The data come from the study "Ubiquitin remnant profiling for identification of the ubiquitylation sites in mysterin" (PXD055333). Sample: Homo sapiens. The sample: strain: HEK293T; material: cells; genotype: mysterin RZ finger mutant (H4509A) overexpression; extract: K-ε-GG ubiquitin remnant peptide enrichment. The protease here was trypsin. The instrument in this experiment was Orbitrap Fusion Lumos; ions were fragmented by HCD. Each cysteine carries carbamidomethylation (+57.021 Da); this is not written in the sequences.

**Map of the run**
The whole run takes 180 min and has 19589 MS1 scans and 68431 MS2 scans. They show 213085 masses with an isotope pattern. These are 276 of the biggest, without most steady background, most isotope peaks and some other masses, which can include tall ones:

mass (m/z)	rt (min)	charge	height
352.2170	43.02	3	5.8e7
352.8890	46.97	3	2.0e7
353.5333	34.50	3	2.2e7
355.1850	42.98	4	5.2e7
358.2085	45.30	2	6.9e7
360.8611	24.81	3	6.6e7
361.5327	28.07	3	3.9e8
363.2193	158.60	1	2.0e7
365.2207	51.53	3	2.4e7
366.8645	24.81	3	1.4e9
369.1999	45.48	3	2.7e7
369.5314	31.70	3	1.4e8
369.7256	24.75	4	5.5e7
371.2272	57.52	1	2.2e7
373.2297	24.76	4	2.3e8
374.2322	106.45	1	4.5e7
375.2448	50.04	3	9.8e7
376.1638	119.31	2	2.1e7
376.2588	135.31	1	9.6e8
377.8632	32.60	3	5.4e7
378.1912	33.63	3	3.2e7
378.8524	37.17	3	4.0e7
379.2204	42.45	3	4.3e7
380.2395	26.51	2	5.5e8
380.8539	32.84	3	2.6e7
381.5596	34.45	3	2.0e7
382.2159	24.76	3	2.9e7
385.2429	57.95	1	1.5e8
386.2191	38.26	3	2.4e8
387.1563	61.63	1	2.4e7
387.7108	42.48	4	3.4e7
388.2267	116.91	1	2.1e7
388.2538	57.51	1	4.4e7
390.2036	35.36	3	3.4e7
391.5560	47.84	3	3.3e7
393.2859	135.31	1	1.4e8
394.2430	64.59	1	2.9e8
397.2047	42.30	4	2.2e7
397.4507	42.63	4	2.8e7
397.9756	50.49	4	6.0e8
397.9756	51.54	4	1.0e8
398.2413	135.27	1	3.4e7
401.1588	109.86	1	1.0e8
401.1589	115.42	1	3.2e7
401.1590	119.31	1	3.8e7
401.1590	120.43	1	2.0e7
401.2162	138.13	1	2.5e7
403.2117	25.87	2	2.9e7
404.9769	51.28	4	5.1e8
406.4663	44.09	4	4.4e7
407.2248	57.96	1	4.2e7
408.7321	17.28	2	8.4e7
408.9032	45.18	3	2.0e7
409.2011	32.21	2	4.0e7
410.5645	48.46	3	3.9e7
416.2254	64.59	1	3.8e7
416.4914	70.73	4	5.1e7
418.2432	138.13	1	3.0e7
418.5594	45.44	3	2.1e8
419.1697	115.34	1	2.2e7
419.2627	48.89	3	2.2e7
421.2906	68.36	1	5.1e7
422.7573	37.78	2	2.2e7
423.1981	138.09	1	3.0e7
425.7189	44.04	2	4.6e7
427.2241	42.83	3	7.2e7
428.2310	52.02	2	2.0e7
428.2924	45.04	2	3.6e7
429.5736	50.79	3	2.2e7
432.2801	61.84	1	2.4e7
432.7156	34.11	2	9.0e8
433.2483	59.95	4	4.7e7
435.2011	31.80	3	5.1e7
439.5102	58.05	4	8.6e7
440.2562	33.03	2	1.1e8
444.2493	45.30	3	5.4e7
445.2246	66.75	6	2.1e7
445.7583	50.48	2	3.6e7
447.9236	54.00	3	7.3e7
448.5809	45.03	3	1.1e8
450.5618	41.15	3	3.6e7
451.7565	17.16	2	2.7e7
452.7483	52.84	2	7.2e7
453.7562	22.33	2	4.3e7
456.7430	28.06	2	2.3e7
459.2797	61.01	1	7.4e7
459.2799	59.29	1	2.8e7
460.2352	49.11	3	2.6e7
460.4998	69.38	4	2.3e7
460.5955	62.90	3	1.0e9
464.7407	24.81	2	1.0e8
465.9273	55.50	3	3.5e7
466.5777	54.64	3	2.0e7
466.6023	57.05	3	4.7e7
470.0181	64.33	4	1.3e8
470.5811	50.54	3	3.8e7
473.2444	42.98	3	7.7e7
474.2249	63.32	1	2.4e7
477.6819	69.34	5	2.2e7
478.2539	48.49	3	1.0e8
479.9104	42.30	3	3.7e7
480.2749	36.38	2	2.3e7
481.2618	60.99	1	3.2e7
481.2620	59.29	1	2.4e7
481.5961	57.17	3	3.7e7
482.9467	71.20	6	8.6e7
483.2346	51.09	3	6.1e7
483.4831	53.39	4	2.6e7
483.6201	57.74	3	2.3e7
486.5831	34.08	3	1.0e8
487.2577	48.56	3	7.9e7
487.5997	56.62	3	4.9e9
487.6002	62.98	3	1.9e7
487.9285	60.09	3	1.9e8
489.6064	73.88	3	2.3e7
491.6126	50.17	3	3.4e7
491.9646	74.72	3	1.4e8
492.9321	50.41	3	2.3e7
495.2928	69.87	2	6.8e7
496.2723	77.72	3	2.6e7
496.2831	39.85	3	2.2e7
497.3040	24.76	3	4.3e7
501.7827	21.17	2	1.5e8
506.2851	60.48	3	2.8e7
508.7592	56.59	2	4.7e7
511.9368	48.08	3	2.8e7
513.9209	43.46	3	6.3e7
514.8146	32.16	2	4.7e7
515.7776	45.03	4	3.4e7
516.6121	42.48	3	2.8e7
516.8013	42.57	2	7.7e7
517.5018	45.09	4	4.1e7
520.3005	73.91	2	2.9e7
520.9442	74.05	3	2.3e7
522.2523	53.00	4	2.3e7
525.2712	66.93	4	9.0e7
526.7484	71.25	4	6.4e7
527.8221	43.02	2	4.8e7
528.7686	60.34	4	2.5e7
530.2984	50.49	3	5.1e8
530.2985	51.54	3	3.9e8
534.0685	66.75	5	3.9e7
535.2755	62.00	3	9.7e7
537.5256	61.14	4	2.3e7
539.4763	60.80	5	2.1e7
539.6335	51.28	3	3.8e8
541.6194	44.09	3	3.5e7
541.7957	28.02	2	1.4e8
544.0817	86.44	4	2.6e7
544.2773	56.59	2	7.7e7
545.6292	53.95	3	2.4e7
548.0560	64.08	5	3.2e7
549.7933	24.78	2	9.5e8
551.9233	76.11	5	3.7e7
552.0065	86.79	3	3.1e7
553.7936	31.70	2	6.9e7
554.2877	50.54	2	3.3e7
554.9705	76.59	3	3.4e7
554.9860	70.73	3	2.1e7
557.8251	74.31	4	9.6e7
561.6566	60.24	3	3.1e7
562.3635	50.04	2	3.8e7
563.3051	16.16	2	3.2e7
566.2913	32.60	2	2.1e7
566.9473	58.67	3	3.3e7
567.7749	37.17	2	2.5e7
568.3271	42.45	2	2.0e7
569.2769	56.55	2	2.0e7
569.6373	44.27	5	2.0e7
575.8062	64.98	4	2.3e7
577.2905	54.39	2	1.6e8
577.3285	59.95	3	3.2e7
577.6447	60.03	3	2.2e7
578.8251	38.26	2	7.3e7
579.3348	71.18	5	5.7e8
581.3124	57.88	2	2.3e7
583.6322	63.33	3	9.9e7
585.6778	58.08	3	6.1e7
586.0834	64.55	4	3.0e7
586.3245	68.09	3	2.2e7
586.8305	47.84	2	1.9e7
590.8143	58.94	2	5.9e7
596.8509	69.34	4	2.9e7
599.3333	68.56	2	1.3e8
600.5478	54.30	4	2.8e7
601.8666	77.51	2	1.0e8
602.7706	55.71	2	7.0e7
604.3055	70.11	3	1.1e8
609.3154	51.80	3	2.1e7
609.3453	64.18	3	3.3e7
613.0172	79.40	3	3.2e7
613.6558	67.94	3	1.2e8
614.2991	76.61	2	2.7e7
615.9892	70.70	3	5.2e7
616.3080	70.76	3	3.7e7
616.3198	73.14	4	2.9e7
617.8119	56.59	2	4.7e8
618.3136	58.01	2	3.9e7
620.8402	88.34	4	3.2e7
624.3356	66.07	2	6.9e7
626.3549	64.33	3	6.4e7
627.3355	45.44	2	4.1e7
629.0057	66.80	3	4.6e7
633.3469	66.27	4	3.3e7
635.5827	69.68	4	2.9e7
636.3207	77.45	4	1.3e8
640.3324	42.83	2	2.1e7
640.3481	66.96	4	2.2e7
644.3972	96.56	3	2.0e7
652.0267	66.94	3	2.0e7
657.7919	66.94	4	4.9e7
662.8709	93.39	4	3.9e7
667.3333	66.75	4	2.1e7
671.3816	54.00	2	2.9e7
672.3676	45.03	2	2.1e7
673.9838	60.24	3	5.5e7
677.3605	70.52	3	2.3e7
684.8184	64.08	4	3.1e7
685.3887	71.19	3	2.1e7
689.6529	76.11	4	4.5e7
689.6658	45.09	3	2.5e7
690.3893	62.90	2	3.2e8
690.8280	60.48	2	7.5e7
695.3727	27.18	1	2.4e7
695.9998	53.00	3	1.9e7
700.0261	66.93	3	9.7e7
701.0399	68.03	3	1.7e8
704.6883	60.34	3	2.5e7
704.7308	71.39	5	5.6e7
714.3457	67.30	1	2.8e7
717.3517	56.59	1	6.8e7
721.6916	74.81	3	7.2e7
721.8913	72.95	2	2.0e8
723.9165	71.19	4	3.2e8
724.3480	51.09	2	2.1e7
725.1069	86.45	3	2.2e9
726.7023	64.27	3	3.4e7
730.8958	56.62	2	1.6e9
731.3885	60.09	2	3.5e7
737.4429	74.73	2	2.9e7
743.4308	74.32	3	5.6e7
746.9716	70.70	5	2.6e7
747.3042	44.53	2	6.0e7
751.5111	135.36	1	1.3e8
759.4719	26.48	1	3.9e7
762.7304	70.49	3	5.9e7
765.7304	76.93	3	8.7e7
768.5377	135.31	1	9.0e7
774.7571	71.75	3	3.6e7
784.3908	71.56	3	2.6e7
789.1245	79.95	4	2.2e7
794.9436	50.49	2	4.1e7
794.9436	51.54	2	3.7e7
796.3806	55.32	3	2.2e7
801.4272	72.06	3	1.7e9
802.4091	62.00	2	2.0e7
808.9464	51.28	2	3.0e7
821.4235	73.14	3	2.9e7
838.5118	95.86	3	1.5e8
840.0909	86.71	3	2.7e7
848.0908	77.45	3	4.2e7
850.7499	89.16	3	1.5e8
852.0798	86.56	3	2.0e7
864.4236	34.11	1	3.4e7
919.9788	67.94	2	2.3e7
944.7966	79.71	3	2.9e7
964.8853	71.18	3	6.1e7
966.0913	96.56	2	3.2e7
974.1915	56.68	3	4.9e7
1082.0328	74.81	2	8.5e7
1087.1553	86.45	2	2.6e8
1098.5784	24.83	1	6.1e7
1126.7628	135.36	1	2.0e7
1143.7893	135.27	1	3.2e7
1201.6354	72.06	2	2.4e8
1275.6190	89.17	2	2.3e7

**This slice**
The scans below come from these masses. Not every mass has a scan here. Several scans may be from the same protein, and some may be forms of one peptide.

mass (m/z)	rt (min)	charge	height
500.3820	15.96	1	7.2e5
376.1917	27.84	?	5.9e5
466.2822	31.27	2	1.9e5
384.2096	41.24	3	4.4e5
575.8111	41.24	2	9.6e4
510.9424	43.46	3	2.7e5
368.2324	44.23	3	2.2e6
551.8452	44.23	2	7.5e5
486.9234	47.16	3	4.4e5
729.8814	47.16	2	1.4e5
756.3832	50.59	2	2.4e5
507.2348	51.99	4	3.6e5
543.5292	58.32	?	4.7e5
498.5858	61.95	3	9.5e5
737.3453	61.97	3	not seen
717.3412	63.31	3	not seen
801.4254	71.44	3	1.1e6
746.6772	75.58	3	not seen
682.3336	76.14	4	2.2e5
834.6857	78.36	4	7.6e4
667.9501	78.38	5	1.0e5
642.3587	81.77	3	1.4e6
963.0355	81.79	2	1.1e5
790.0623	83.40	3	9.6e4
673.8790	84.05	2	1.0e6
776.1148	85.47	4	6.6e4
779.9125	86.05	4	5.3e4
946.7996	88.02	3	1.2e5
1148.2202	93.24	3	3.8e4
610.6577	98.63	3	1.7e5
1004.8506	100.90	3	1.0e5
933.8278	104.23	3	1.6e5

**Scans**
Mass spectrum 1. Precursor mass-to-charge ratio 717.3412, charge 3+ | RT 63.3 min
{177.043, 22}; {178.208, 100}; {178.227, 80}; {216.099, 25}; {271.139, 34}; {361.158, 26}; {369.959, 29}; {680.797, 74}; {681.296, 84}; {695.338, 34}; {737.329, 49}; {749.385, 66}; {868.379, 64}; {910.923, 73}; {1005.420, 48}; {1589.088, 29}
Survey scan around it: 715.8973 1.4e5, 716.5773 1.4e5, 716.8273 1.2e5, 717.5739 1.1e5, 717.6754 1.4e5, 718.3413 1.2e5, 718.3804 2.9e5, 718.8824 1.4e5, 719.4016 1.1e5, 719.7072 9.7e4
Candidates:
#1 SK(+114.04)TTNTWVLHMDGENFR [90%]
Explained peaks: y6 (737.329) | y7 (868.379) | y8 (1005.420) | y15++ (910.923)

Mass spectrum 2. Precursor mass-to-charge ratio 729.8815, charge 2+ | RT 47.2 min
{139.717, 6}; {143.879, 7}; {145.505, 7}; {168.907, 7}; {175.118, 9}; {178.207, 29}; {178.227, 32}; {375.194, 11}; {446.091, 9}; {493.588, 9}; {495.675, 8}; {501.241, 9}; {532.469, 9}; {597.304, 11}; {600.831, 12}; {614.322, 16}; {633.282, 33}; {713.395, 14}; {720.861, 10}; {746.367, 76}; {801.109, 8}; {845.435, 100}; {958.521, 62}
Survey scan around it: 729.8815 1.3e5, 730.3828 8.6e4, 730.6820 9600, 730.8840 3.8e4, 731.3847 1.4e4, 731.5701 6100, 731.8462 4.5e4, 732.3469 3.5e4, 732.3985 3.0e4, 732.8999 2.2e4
Candidates:
#1 GSNK(+114.04)LVIEEAER [99%]
Explained peaks: y1 (175.118) | y3 (375.194) | y5 (633.282) | y6 (746.367) | y7 (845.435) | y8 (958.521) | y9++ (600.831) | b4 (501.241) | b5 (614.322) | b6 (713.395)

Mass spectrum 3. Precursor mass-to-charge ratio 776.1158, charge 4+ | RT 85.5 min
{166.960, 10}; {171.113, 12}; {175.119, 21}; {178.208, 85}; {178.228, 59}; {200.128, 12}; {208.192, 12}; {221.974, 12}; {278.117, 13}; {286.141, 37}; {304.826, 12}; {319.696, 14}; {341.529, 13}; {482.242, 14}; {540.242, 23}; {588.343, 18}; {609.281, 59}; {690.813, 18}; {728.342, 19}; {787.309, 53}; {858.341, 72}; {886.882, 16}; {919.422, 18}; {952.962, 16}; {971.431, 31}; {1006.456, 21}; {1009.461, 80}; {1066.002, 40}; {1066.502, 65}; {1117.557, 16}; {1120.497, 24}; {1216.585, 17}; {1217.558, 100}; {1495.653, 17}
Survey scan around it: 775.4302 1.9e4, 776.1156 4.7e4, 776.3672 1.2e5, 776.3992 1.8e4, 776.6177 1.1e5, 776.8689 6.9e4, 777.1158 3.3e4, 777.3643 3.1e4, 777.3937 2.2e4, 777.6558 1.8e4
Candidates:
#1 GLDVEDVK(+114.04)FVINYDYPNSSEDYIHR [99%]
Explained peaks: y1 (175.119) | y7 (919.422) | y8 (1006.456) | y9 (1120.497) | y10 (1217.558) | y10++ (609.281) | y11++ (690.813) | y12 (1495.653) | y14++ (886.882) | y17++ (1066.502) | b2 (171.113) | b3 (286.141) | b7 (728.342) | b9 (1117.557)

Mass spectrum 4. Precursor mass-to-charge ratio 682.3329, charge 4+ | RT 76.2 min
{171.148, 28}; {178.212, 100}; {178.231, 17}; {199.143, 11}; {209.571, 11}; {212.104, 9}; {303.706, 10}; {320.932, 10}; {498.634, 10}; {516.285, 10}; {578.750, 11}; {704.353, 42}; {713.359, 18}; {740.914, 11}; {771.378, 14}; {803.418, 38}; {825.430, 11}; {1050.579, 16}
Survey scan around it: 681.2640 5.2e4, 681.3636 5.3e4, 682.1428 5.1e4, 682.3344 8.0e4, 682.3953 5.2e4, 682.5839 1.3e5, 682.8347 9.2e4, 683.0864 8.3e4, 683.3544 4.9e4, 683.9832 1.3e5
Candidates:
#1 VVESPDFSKDEDYLGK(+114.04)VGMLNGGR [45%]
#2 VVESPDFSK(+114.04)DEDYLGKVGMLNGGR [10%]
Explained peaks for the leading candidate: y5 (516.285) | y7 (704.353) | y8 (803.418) | y20+++ (771.378) | b2 (199.143) | a2 (171.148)

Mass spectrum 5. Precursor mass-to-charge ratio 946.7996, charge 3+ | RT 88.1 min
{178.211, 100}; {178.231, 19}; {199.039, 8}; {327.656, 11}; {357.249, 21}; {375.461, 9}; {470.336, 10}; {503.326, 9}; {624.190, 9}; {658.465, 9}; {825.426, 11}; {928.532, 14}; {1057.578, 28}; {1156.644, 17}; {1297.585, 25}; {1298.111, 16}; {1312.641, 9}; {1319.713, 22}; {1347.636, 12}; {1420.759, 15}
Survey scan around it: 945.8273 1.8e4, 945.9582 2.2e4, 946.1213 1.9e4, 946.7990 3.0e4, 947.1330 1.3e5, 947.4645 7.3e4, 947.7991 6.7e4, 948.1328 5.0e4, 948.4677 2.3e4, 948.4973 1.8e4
Candidates:
#1 QAVAK(+114.04)MVQQCCTYVEEITDLPIK [90%]
Explained peaks: y3 (357.249) | y4 (470.336) | y8 (928.532) | y9 (1057.578) | y10 (1156.644) | y11 (1319.713) | y12 (1420.759) | b7-NH3 (825.426)

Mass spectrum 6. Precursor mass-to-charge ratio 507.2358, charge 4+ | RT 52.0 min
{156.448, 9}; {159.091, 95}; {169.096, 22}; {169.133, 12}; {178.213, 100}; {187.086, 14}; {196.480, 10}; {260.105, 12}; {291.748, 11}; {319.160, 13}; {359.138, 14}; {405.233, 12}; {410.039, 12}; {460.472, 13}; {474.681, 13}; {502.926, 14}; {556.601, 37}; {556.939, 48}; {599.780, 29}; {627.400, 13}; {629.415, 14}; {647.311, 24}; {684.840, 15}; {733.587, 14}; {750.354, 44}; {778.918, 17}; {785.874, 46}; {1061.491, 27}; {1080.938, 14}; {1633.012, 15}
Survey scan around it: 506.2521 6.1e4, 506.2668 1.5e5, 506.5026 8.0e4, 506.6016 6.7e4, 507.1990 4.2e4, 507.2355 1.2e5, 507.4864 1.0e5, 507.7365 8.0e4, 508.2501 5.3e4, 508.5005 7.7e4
Candidates:
#1 DGWPAMGIHGDK(+114.04)SQQER [90%]
Explained peaks: y5 (647.311) | y8 (1061.491) | y9++ (599.780) | y11++ (684.840) | y12++ (750.354) | y13++ (785.874) | y14+++ (556.601) | b3 (359.138) | PA internal (169.096) | AMG internal (260.105) | immonium W (159.091) | y14+++ M+1 (556.939)

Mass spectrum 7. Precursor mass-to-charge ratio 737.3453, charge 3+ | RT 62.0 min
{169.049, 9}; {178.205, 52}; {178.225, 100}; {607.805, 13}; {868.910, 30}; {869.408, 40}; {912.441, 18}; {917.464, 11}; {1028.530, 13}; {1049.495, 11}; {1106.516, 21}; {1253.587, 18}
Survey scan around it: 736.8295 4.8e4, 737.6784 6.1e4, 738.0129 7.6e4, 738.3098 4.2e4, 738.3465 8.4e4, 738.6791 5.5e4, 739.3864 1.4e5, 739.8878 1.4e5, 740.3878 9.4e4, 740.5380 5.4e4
Candidates:
#1 GSLESPATDVFGSTEEGEK(+114.04)R [90%]
Explained peaks: y8 (1049.495) | y9 (1106.516) | y10 (1253.587) | y15++ (868.910) | y16++ (912.441) | y15++ M+1 (869.408)

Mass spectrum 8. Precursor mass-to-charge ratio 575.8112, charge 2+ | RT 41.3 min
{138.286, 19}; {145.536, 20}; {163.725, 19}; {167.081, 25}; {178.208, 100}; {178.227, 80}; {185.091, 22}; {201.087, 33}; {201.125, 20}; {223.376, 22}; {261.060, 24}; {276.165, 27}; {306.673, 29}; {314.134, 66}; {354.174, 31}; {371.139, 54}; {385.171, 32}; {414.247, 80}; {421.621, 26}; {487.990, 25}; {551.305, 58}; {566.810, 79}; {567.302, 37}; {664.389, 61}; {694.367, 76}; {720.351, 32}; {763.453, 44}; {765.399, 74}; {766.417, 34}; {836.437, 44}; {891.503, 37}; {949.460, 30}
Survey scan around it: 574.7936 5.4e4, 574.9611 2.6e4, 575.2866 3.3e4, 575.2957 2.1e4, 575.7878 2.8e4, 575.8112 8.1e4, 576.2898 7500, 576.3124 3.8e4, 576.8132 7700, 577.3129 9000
Candidates:
#1 QMQVLHPAAR [99%]
Explained peaks: y4 (414.247) | y5 (551.305) | y6 (664.389) | y7 (763.453) | y8 (891.503) | b3-NH3 (371.139) | b6-NH3 (720.351) | prec-H2O++ (566.810) | prec-NH3++ (567.302)

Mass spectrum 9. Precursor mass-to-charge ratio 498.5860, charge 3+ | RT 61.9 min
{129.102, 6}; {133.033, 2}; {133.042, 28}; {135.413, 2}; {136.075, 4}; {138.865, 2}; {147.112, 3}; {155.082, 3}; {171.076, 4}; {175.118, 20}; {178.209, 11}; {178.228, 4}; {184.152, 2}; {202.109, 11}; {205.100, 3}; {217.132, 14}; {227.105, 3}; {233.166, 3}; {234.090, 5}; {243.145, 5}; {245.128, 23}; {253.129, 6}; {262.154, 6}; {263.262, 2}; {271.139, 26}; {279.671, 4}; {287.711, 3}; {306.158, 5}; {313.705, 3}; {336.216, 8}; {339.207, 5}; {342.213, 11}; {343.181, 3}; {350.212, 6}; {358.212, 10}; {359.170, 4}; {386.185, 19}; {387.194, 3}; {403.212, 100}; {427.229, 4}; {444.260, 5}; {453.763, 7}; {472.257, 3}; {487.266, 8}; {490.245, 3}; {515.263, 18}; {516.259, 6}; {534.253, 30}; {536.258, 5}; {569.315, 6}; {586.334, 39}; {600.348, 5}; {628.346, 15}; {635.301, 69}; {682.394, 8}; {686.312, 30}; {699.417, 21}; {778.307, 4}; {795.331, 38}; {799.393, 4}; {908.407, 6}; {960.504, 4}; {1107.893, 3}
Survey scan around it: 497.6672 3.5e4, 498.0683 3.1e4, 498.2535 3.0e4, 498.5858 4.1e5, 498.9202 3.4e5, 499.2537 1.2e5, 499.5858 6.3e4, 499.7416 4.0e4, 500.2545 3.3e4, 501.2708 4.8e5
Candidates:
#1 VK(+114.04)PFICTMPMR [98%]
Explained peaks: y1 (175.118) | y2 (306.158) | y3 (403.212) | y3++ (202.109) | y4 (534.253) | y5 (635.301) | y6 (795.331) | y7 (908.407) | b2 (342.213) | b4 (586.334) | b5 (699.417) | b5++ (350.212) | b7 (960.504) | y3-NH3 (386.185) | y6-NH3 (778.307) | b4-NH3 (569.315) | b5-NH3 (682.394) | PF-CO internal (217.132) | PF internal (245.128) | PFI internal (358.212) | K(+114.04)PF internal (487.266) | K(+114.04)PFI internal (600.348) | immonium C(cam) (133.042)

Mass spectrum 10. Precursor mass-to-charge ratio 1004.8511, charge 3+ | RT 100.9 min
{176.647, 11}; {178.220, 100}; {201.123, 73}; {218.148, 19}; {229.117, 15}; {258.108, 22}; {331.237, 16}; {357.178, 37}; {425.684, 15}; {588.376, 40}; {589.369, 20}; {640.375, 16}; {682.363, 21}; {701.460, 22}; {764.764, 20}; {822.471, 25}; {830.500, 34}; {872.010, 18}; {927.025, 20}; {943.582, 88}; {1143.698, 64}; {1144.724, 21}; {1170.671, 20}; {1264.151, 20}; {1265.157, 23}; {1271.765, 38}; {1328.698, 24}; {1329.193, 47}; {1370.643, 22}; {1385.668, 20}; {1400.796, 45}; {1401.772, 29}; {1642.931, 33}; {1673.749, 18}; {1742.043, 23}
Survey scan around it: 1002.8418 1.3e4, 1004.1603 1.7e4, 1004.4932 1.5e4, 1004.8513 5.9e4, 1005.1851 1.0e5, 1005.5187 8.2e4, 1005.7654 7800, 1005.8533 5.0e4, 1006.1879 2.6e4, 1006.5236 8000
Candidates:
#1 DIQENDEEAVQVK(+114.04)EQSILELGSLLAK [99%]
Explained peaks: y2 (218.148) | y3 (331.237) | y6 (588.376) | y7 (701.460) | y8 (830.500) | y9 (943.582) | y11 (1143.698) | y12 (1271.765) | y13 (1400.796) | y14 (1642.931) | y22++ (1264.151) | y23++ (1328.698) | b2 (229.117) | b3 (357.178) | y16-NH3++ (927.025) | a2 (201.123) | QE internal (258.108) | y23++ M+1 (1329.193)

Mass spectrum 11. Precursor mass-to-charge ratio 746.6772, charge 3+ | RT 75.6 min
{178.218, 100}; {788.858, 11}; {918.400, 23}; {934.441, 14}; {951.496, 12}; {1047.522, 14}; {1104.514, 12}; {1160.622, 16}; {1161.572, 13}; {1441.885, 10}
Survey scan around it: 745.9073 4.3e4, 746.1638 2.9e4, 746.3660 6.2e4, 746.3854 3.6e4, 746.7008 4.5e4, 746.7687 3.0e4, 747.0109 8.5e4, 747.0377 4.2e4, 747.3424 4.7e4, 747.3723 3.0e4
Candidates:
#1 GFLTERDDILCPDCGK(+114.04)DI [60%]
Explained peaks: y7 (918.400) | b8 (934.441) | b9 (1047.522)

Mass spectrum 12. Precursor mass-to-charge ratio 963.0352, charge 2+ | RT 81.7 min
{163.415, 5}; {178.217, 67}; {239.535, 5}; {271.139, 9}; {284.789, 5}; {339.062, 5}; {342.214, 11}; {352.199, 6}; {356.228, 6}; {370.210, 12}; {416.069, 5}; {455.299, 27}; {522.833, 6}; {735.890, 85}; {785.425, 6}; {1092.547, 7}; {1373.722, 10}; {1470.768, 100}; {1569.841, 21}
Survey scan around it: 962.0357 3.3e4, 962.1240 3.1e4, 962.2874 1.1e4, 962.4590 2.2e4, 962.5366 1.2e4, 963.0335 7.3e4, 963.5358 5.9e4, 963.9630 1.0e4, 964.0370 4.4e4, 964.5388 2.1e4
Candidates:
#1 LK(+114.04)VPPAINQFTQALDR [90%]
Explained peaks: y9 (1092.547) | y12 (1373.722) | y13 (1470.768) | y13++ (735.890) | y14 (1569.841) | y14++ (785.425) | b2 (356.228) | b3 (455.299) | K(+114.04)V internal (342.214)

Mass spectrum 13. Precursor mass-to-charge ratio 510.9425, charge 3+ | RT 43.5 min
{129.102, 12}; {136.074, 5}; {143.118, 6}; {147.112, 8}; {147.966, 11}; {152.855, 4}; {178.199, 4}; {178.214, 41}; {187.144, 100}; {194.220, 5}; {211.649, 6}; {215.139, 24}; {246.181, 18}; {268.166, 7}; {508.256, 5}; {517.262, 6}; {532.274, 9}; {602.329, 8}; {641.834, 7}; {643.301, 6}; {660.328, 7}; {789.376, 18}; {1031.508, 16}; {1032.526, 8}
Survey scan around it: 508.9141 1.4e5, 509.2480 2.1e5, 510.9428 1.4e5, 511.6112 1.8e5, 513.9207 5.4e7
Candidates:
#1 TLATIK(+114.04)EQNGDVK [99%]
Explained peaks: y1 (147.112) | y2 (246.181) | y5 (532.274) | y6 (660.328) | y7 (789.376) | y8 (1031.508) | b2 (215.139) | y1-H2O (129.102) | y6-NH3 (643.301) | b3-H2O (268.166) | a2 (187.144)

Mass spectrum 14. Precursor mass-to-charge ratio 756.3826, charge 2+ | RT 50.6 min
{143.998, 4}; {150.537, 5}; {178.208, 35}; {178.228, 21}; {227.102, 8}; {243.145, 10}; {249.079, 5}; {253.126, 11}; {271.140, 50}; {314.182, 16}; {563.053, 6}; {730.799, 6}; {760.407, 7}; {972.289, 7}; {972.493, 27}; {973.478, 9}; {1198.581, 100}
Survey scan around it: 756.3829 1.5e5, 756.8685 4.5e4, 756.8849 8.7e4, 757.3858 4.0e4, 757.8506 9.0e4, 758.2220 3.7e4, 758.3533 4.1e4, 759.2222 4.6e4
Candidates:
#1 AK(+114.04)PEPDILEEEK [90%]
Explained peaks: y6 (760.407) | y8 (972.493) | y10 (1198.581) | b2 (314.182) | PE internal (227.102)

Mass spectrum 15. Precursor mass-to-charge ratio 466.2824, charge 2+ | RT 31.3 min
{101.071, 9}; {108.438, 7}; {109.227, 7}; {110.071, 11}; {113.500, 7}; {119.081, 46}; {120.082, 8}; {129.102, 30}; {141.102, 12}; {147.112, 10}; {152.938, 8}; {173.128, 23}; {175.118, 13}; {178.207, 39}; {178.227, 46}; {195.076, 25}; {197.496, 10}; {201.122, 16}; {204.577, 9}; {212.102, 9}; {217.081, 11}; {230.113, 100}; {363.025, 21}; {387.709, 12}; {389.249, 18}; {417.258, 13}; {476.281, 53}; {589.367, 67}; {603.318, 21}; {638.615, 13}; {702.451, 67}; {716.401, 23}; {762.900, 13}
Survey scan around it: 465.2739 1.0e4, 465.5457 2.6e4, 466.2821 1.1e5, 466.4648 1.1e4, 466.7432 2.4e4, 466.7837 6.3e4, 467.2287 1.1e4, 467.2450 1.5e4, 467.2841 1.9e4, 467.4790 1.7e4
Candidates:
#1 TQIISK(+114.04)K [99%]
Explained peaks: y1 (147.112) | y2 (389.249) | y3 (476.281) | y4 (589.367) | y5 (702.451) | b2 (230.113) | y1-H2O (129.102) | b2-H2O (212.102) | IS-CO internal (173.128) | IS internal (201.122) | immonium Q (101.071)

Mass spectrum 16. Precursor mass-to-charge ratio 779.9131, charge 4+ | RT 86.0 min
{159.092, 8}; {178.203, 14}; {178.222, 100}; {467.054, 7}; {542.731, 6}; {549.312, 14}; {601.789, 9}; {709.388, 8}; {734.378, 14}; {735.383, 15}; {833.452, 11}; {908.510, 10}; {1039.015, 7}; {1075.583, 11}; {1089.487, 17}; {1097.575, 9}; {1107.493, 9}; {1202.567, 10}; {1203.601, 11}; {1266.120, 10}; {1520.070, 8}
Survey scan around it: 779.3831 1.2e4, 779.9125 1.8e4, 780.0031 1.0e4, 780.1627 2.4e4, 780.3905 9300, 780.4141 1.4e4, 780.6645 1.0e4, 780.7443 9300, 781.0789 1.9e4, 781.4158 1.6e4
Candidates:
#1 KLGGTIDDCELVEGLVLTQK(+114.04)VSNSGITR [90%]
Explained peaks: y7 (734.378) | y8 (833.452) | y9 (1075.583) | y12++ (709.388) | y16++ (908.510) | b10 (1089.487) | b11 (1202.567) | b11++ (601.789)

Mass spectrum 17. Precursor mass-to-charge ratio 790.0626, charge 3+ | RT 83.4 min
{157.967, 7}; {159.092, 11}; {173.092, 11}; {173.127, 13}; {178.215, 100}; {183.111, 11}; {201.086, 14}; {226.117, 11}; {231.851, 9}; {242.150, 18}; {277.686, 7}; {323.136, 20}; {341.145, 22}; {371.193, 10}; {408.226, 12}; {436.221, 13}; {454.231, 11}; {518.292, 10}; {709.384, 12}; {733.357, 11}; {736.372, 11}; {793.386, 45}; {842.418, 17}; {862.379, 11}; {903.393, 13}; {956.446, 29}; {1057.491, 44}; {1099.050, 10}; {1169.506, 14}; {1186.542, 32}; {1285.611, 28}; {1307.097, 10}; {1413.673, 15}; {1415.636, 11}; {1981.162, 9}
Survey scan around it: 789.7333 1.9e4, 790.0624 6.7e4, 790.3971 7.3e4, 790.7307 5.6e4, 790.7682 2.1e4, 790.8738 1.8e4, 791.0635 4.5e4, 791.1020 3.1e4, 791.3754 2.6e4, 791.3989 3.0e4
Candidates:
#1 EAASILQELQVETYGSMEK(+114.04)K [95%]
Explained peaks: y3 (518.292) | y5 (736.372) | y6 (793.386) | y7 (956.446) | y8 (1057.491) | y9 (1186.542) | y10 (1285.611) | y11 (1413.673) | b2 (201.086) | b8 (842.418) | y9-NH3 (1169.506) | b4-H2O (341.145) | b5-H2O (454.231) | a2 (173.092) | LQ internal (242.150) | LQE internal (371.193)

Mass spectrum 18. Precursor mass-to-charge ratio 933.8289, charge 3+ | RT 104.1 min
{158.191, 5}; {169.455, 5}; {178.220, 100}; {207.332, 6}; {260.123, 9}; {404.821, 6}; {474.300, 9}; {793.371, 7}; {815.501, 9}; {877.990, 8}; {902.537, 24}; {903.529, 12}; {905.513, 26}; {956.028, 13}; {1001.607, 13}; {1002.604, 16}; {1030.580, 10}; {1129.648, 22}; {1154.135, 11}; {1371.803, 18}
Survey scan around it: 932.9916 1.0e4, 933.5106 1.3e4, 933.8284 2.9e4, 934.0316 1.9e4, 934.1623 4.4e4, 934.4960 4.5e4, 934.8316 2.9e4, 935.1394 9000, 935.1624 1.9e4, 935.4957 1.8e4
Candidates:
#1 TGTAYTFFTPNNIK(+114.04)QVSDLISVLR [90%]
Explained peaks: y4 (474.300) | y7 (815.501) | y8 (902.537) | y9 (1001.607) | y10 (1129.648) | y11 (1371.803) | y15++ (905.513) | y16++ (956.028) | b3 (260.123) | y9 M+1 (1002.604)

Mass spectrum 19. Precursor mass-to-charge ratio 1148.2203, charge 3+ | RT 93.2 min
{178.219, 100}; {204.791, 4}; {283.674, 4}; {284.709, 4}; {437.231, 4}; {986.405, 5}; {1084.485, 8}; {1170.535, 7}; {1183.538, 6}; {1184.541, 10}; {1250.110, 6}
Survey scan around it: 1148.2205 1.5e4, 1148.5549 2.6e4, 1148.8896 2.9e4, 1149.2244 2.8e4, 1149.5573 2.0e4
Candidates:
#1 IGLIQFCLSAPK(+114.04)TDMDNQIVVSDYAQMDR [60%]
Explained peaks: y9 (1084.485) | y10 (1183.538) | y19++ (1170.535)

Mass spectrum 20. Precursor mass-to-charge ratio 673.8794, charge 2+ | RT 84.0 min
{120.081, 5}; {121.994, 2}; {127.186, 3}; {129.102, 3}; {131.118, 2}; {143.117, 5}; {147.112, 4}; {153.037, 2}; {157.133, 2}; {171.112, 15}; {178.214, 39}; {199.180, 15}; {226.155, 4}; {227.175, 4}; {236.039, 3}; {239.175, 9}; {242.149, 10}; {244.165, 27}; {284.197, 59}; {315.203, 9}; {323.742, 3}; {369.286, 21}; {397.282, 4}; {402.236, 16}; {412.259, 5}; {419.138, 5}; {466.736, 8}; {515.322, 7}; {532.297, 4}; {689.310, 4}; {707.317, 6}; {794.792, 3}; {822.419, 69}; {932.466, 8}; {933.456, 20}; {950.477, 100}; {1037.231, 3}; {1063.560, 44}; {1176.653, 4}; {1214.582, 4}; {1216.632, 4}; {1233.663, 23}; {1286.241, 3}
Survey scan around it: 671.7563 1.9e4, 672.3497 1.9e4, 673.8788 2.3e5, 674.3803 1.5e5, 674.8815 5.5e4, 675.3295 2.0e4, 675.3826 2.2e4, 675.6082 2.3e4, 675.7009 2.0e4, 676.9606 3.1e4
Candidates:
#1 IGLIQFCLSAPK [99%]
Explained peaks: y1 (147.112) | y2 (244.165) | y3 (315.203) | y4 (402.236) | y5 (515.322) | y7 (822.419) | y8 (950.477) | y9 (1063.560) | y10 (1176.653) | y11 (1233.663) | b2 (171.112) | b3 (284.197) | b4 (397.282) | y1-H2O (129.102) | y2-H2O (226.155) | y8-H2O (932.466) | y8-NH3 (933.456) | y8-H2O++ (466.736) | y11-NH3 (1216.632) | a2 (143.117) | a4 (369.286) | LI-CO internal (199.180) | LI internal (227.175) | IQ internal (242.149) | immonium F (120.081)

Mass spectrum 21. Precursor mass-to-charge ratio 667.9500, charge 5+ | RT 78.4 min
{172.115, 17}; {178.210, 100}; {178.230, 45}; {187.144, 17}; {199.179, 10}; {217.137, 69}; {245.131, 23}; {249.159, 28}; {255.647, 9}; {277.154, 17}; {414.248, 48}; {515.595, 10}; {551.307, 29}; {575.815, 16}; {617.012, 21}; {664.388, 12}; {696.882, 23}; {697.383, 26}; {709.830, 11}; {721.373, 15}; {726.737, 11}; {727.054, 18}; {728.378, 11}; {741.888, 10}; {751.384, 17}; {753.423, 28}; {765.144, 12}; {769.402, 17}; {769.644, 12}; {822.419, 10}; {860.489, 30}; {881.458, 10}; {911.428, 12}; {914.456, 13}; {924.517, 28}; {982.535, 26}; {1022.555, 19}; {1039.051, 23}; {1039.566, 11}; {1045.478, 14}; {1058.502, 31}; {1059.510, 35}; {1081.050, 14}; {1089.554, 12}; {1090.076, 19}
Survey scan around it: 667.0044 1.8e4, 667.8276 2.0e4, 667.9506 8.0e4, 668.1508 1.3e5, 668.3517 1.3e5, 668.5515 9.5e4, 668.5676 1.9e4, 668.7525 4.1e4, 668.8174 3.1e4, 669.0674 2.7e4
Compared with scan 8, the neutral mass is about 2185.11 Da heavier. Recurring here: scan 8's y4, y5 and y6.
Candidates:
#1 MIQDGKGDVTITNDGATILK(+114.04)QMQVLHPAAR [90%]
Explained peaks: y4 (414.248) | y5 (551.307) | y6 (664.388) | y9 (1022.555) | y10++ (575.815) | y11++ (696.882) | y12++ (753.423) | y14++ (860.489) | y16++ (924.517) | y18++ (1039.051) | b2 (245.131) | y19-NH3++ (1081.050) | a2 (217.137) | y11++ M+1 (697.383)

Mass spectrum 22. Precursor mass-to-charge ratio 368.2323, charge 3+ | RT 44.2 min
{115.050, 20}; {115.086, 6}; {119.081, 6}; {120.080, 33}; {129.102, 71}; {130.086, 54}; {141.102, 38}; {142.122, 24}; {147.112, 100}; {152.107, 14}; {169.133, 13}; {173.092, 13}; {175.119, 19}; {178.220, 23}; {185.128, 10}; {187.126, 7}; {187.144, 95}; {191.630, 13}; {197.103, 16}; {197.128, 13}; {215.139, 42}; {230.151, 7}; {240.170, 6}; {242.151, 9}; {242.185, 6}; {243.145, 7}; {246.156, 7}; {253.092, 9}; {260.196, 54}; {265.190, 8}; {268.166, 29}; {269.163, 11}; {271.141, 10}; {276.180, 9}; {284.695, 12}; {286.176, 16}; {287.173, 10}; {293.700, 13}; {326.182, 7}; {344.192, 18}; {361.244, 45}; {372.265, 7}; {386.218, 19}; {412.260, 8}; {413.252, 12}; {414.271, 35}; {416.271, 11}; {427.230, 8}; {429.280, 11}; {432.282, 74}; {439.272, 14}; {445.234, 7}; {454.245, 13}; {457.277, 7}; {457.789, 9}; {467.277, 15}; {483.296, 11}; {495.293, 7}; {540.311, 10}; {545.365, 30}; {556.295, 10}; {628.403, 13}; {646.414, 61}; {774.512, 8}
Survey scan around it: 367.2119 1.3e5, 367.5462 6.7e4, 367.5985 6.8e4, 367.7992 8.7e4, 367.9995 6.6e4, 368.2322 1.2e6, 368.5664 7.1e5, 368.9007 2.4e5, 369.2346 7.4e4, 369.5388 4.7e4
Candidates:
#1 LTK(+114.04)TLATIK [99%]
Explained peaks: y1 (147.112) | y2 (260.196) | y3 (361.244) | y4 (432.282) | y5 (545.365) | y6 (646.414) | b2 (215.139) | b3 (457.277) | y1-H2O (129.102) | y1-NH3 (130.086) | y2-H2O (242.185) | y4-H2O (414.271) | y6-H2O (628.403) | b2-H2O (197.128) | b4-H2O (540.311) | a2 (187.144) | a3 (429.280) | AT internal (173.092) | LA internal (185.128) | TLA-H2O internal (268.166) | TLA internal (286.176) | TK(+114.04)-H2O internal (326.182) | TK(+114.04) internal (344.192)

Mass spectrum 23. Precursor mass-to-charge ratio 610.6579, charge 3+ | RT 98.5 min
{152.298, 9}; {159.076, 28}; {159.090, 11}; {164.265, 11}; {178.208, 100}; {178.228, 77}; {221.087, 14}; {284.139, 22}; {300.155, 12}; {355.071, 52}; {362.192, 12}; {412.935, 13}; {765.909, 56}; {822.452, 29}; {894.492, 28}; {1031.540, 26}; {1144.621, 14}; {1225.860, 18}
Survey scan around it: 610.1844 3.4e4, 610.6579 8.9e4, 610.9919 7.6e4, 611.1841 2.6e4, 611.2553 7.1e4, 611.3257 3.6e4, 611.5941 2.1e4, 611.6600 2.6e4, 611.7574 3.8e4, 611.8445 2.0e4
Candidates:
#1 DALSDLALHFLNK(+114.04)MK [85%]
#2 DALSDLALHFLNKMK(+114.04) [5%]
Explained peaks for the leading candidate: y6 (894.492) | y7 (1031.540) | y8 (1144.621) | y12++ (765.909) | y13++ (822.452) | b3 (300.155) | a2 (159.076)

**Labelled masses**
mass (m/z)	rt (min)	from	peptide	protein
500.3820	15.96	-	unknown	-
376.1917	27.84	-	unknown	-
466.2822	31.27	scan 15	TQIISK(+114.04)K	PSMD12
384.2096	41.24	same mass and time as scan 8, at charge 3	QMQVLHPAAR	CCT4
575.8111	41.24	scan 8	QMQVLHPAAR	CCT4
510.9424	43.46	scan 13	TLATIK(+114.04)EQNGDVK	PSMD12
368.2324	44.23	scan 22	LTK(+114.04)TLATIK	PSMD12
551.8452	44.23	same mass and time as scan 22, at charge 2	LTK(+114.04)TLATIK	PSMD12
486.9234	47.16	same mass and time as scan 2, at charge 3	GSNK(+114.04)LVIEEAER	CCT4
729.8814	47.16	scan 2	GSNK(+114.04)LVIEEAER	CCT4
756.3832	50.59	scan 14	AK(+114.04)PEPDILEEEK	TMEM192
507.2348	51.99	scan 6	DGWPAMGIHGDK(+114.04)SQQER	DDX5
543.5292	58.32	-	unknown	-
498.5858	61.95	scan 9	VK(+114.04)PFICTMPMR	CFAP20
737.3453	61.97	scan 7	GSLESPATDVFGSTEEGEK(+114.04)R	PSMD12
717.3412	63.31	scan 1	SK(+114.04)TTNTWVLHMDGENFR	FAIM
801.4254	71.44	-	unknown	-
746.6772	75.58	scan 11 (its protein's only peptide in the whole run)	GFLTERDDILCPDCGK(+114.04)DI (uncertain)	FHL2, if the peptide is right (rests on one peptide)
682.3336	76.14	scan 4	VVESPDFSKDEDYLGK(+114.04)VGMLNGGR (only a guess)	SEC23IP, if the peptide is right
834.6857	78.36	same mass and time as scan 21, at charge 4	MIQDGKGDVTITNDGATILK(+114.04)QMQVLHPAAR	CCT4
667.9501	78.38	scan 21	MIQDGKGDVTITNDGATILK(+114.04)QMQVLHPAAR	CCT4
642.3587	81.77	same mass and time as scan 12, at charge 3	LK(+114.04)VPPAINQFTQALDR	RPL7A
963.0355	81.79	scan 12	LK(+114.04)VPPAINQFTQALDR	RPL7A
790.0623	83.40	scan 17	EAASILQELQVETYGSMEK(+114.04)K	PSMD12
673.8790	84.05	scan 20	IGLIQFCLSAPK	CCT4
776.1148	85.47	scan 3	GLDVEDVK(+114.04)FVINYDYPNSSEDYIHR	DDX5
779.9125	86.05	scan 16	KLGGTIDDCELVEGLVLTQK(+114.04)VSNSGITR	CCT4
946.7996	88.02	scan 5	QAVAK(+114.04)MVQQCCTYVEEITDLPIK	PSMD12
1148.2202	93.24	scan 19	IGLIQFCLSAPK(+114.04)TDMDNQIVVSDYAQMDR (uncertain)	CCT4, if the peptide is right
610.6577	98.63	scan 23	DALSDLALHFLNK(+114.04)MK (site uncertain)	CCT4
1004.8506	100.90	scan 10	DIQENDEEAVQVK(+114.04)EQSILELGSLLAK	PSMD11
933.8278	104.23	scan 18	TGTAYTFFTPNNIK(+114.04)QVSDLISVLR	DDX5

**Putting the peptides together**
- Scans 2, 8, 16, 20, 21 and 23: 6 peptides of T-complex protein 1 subunit delta (CCT4, P50991). These scans cover residues 60-89, 213-240, 246-257, 307-321 and 392-403 of its 539 residues. Scan 19 may belong here too.
- Scans 3, 6 and 18: 3 peptides of Probable ATP-dependent RNA helicase DDX5 (DDX5, P17844). These scans cover residues 364-380, 404-428 and 438-461 of its 614 residues.
- Scans 5, 7, 13, 15, 17 and 22: 6 peptides of 26S proteasome non-ATPase regulatory subunit 12 (PSMD12, O00232). These scans cover residues 99-121, 145-180, 202-208 and 331-350 of its 456 residues.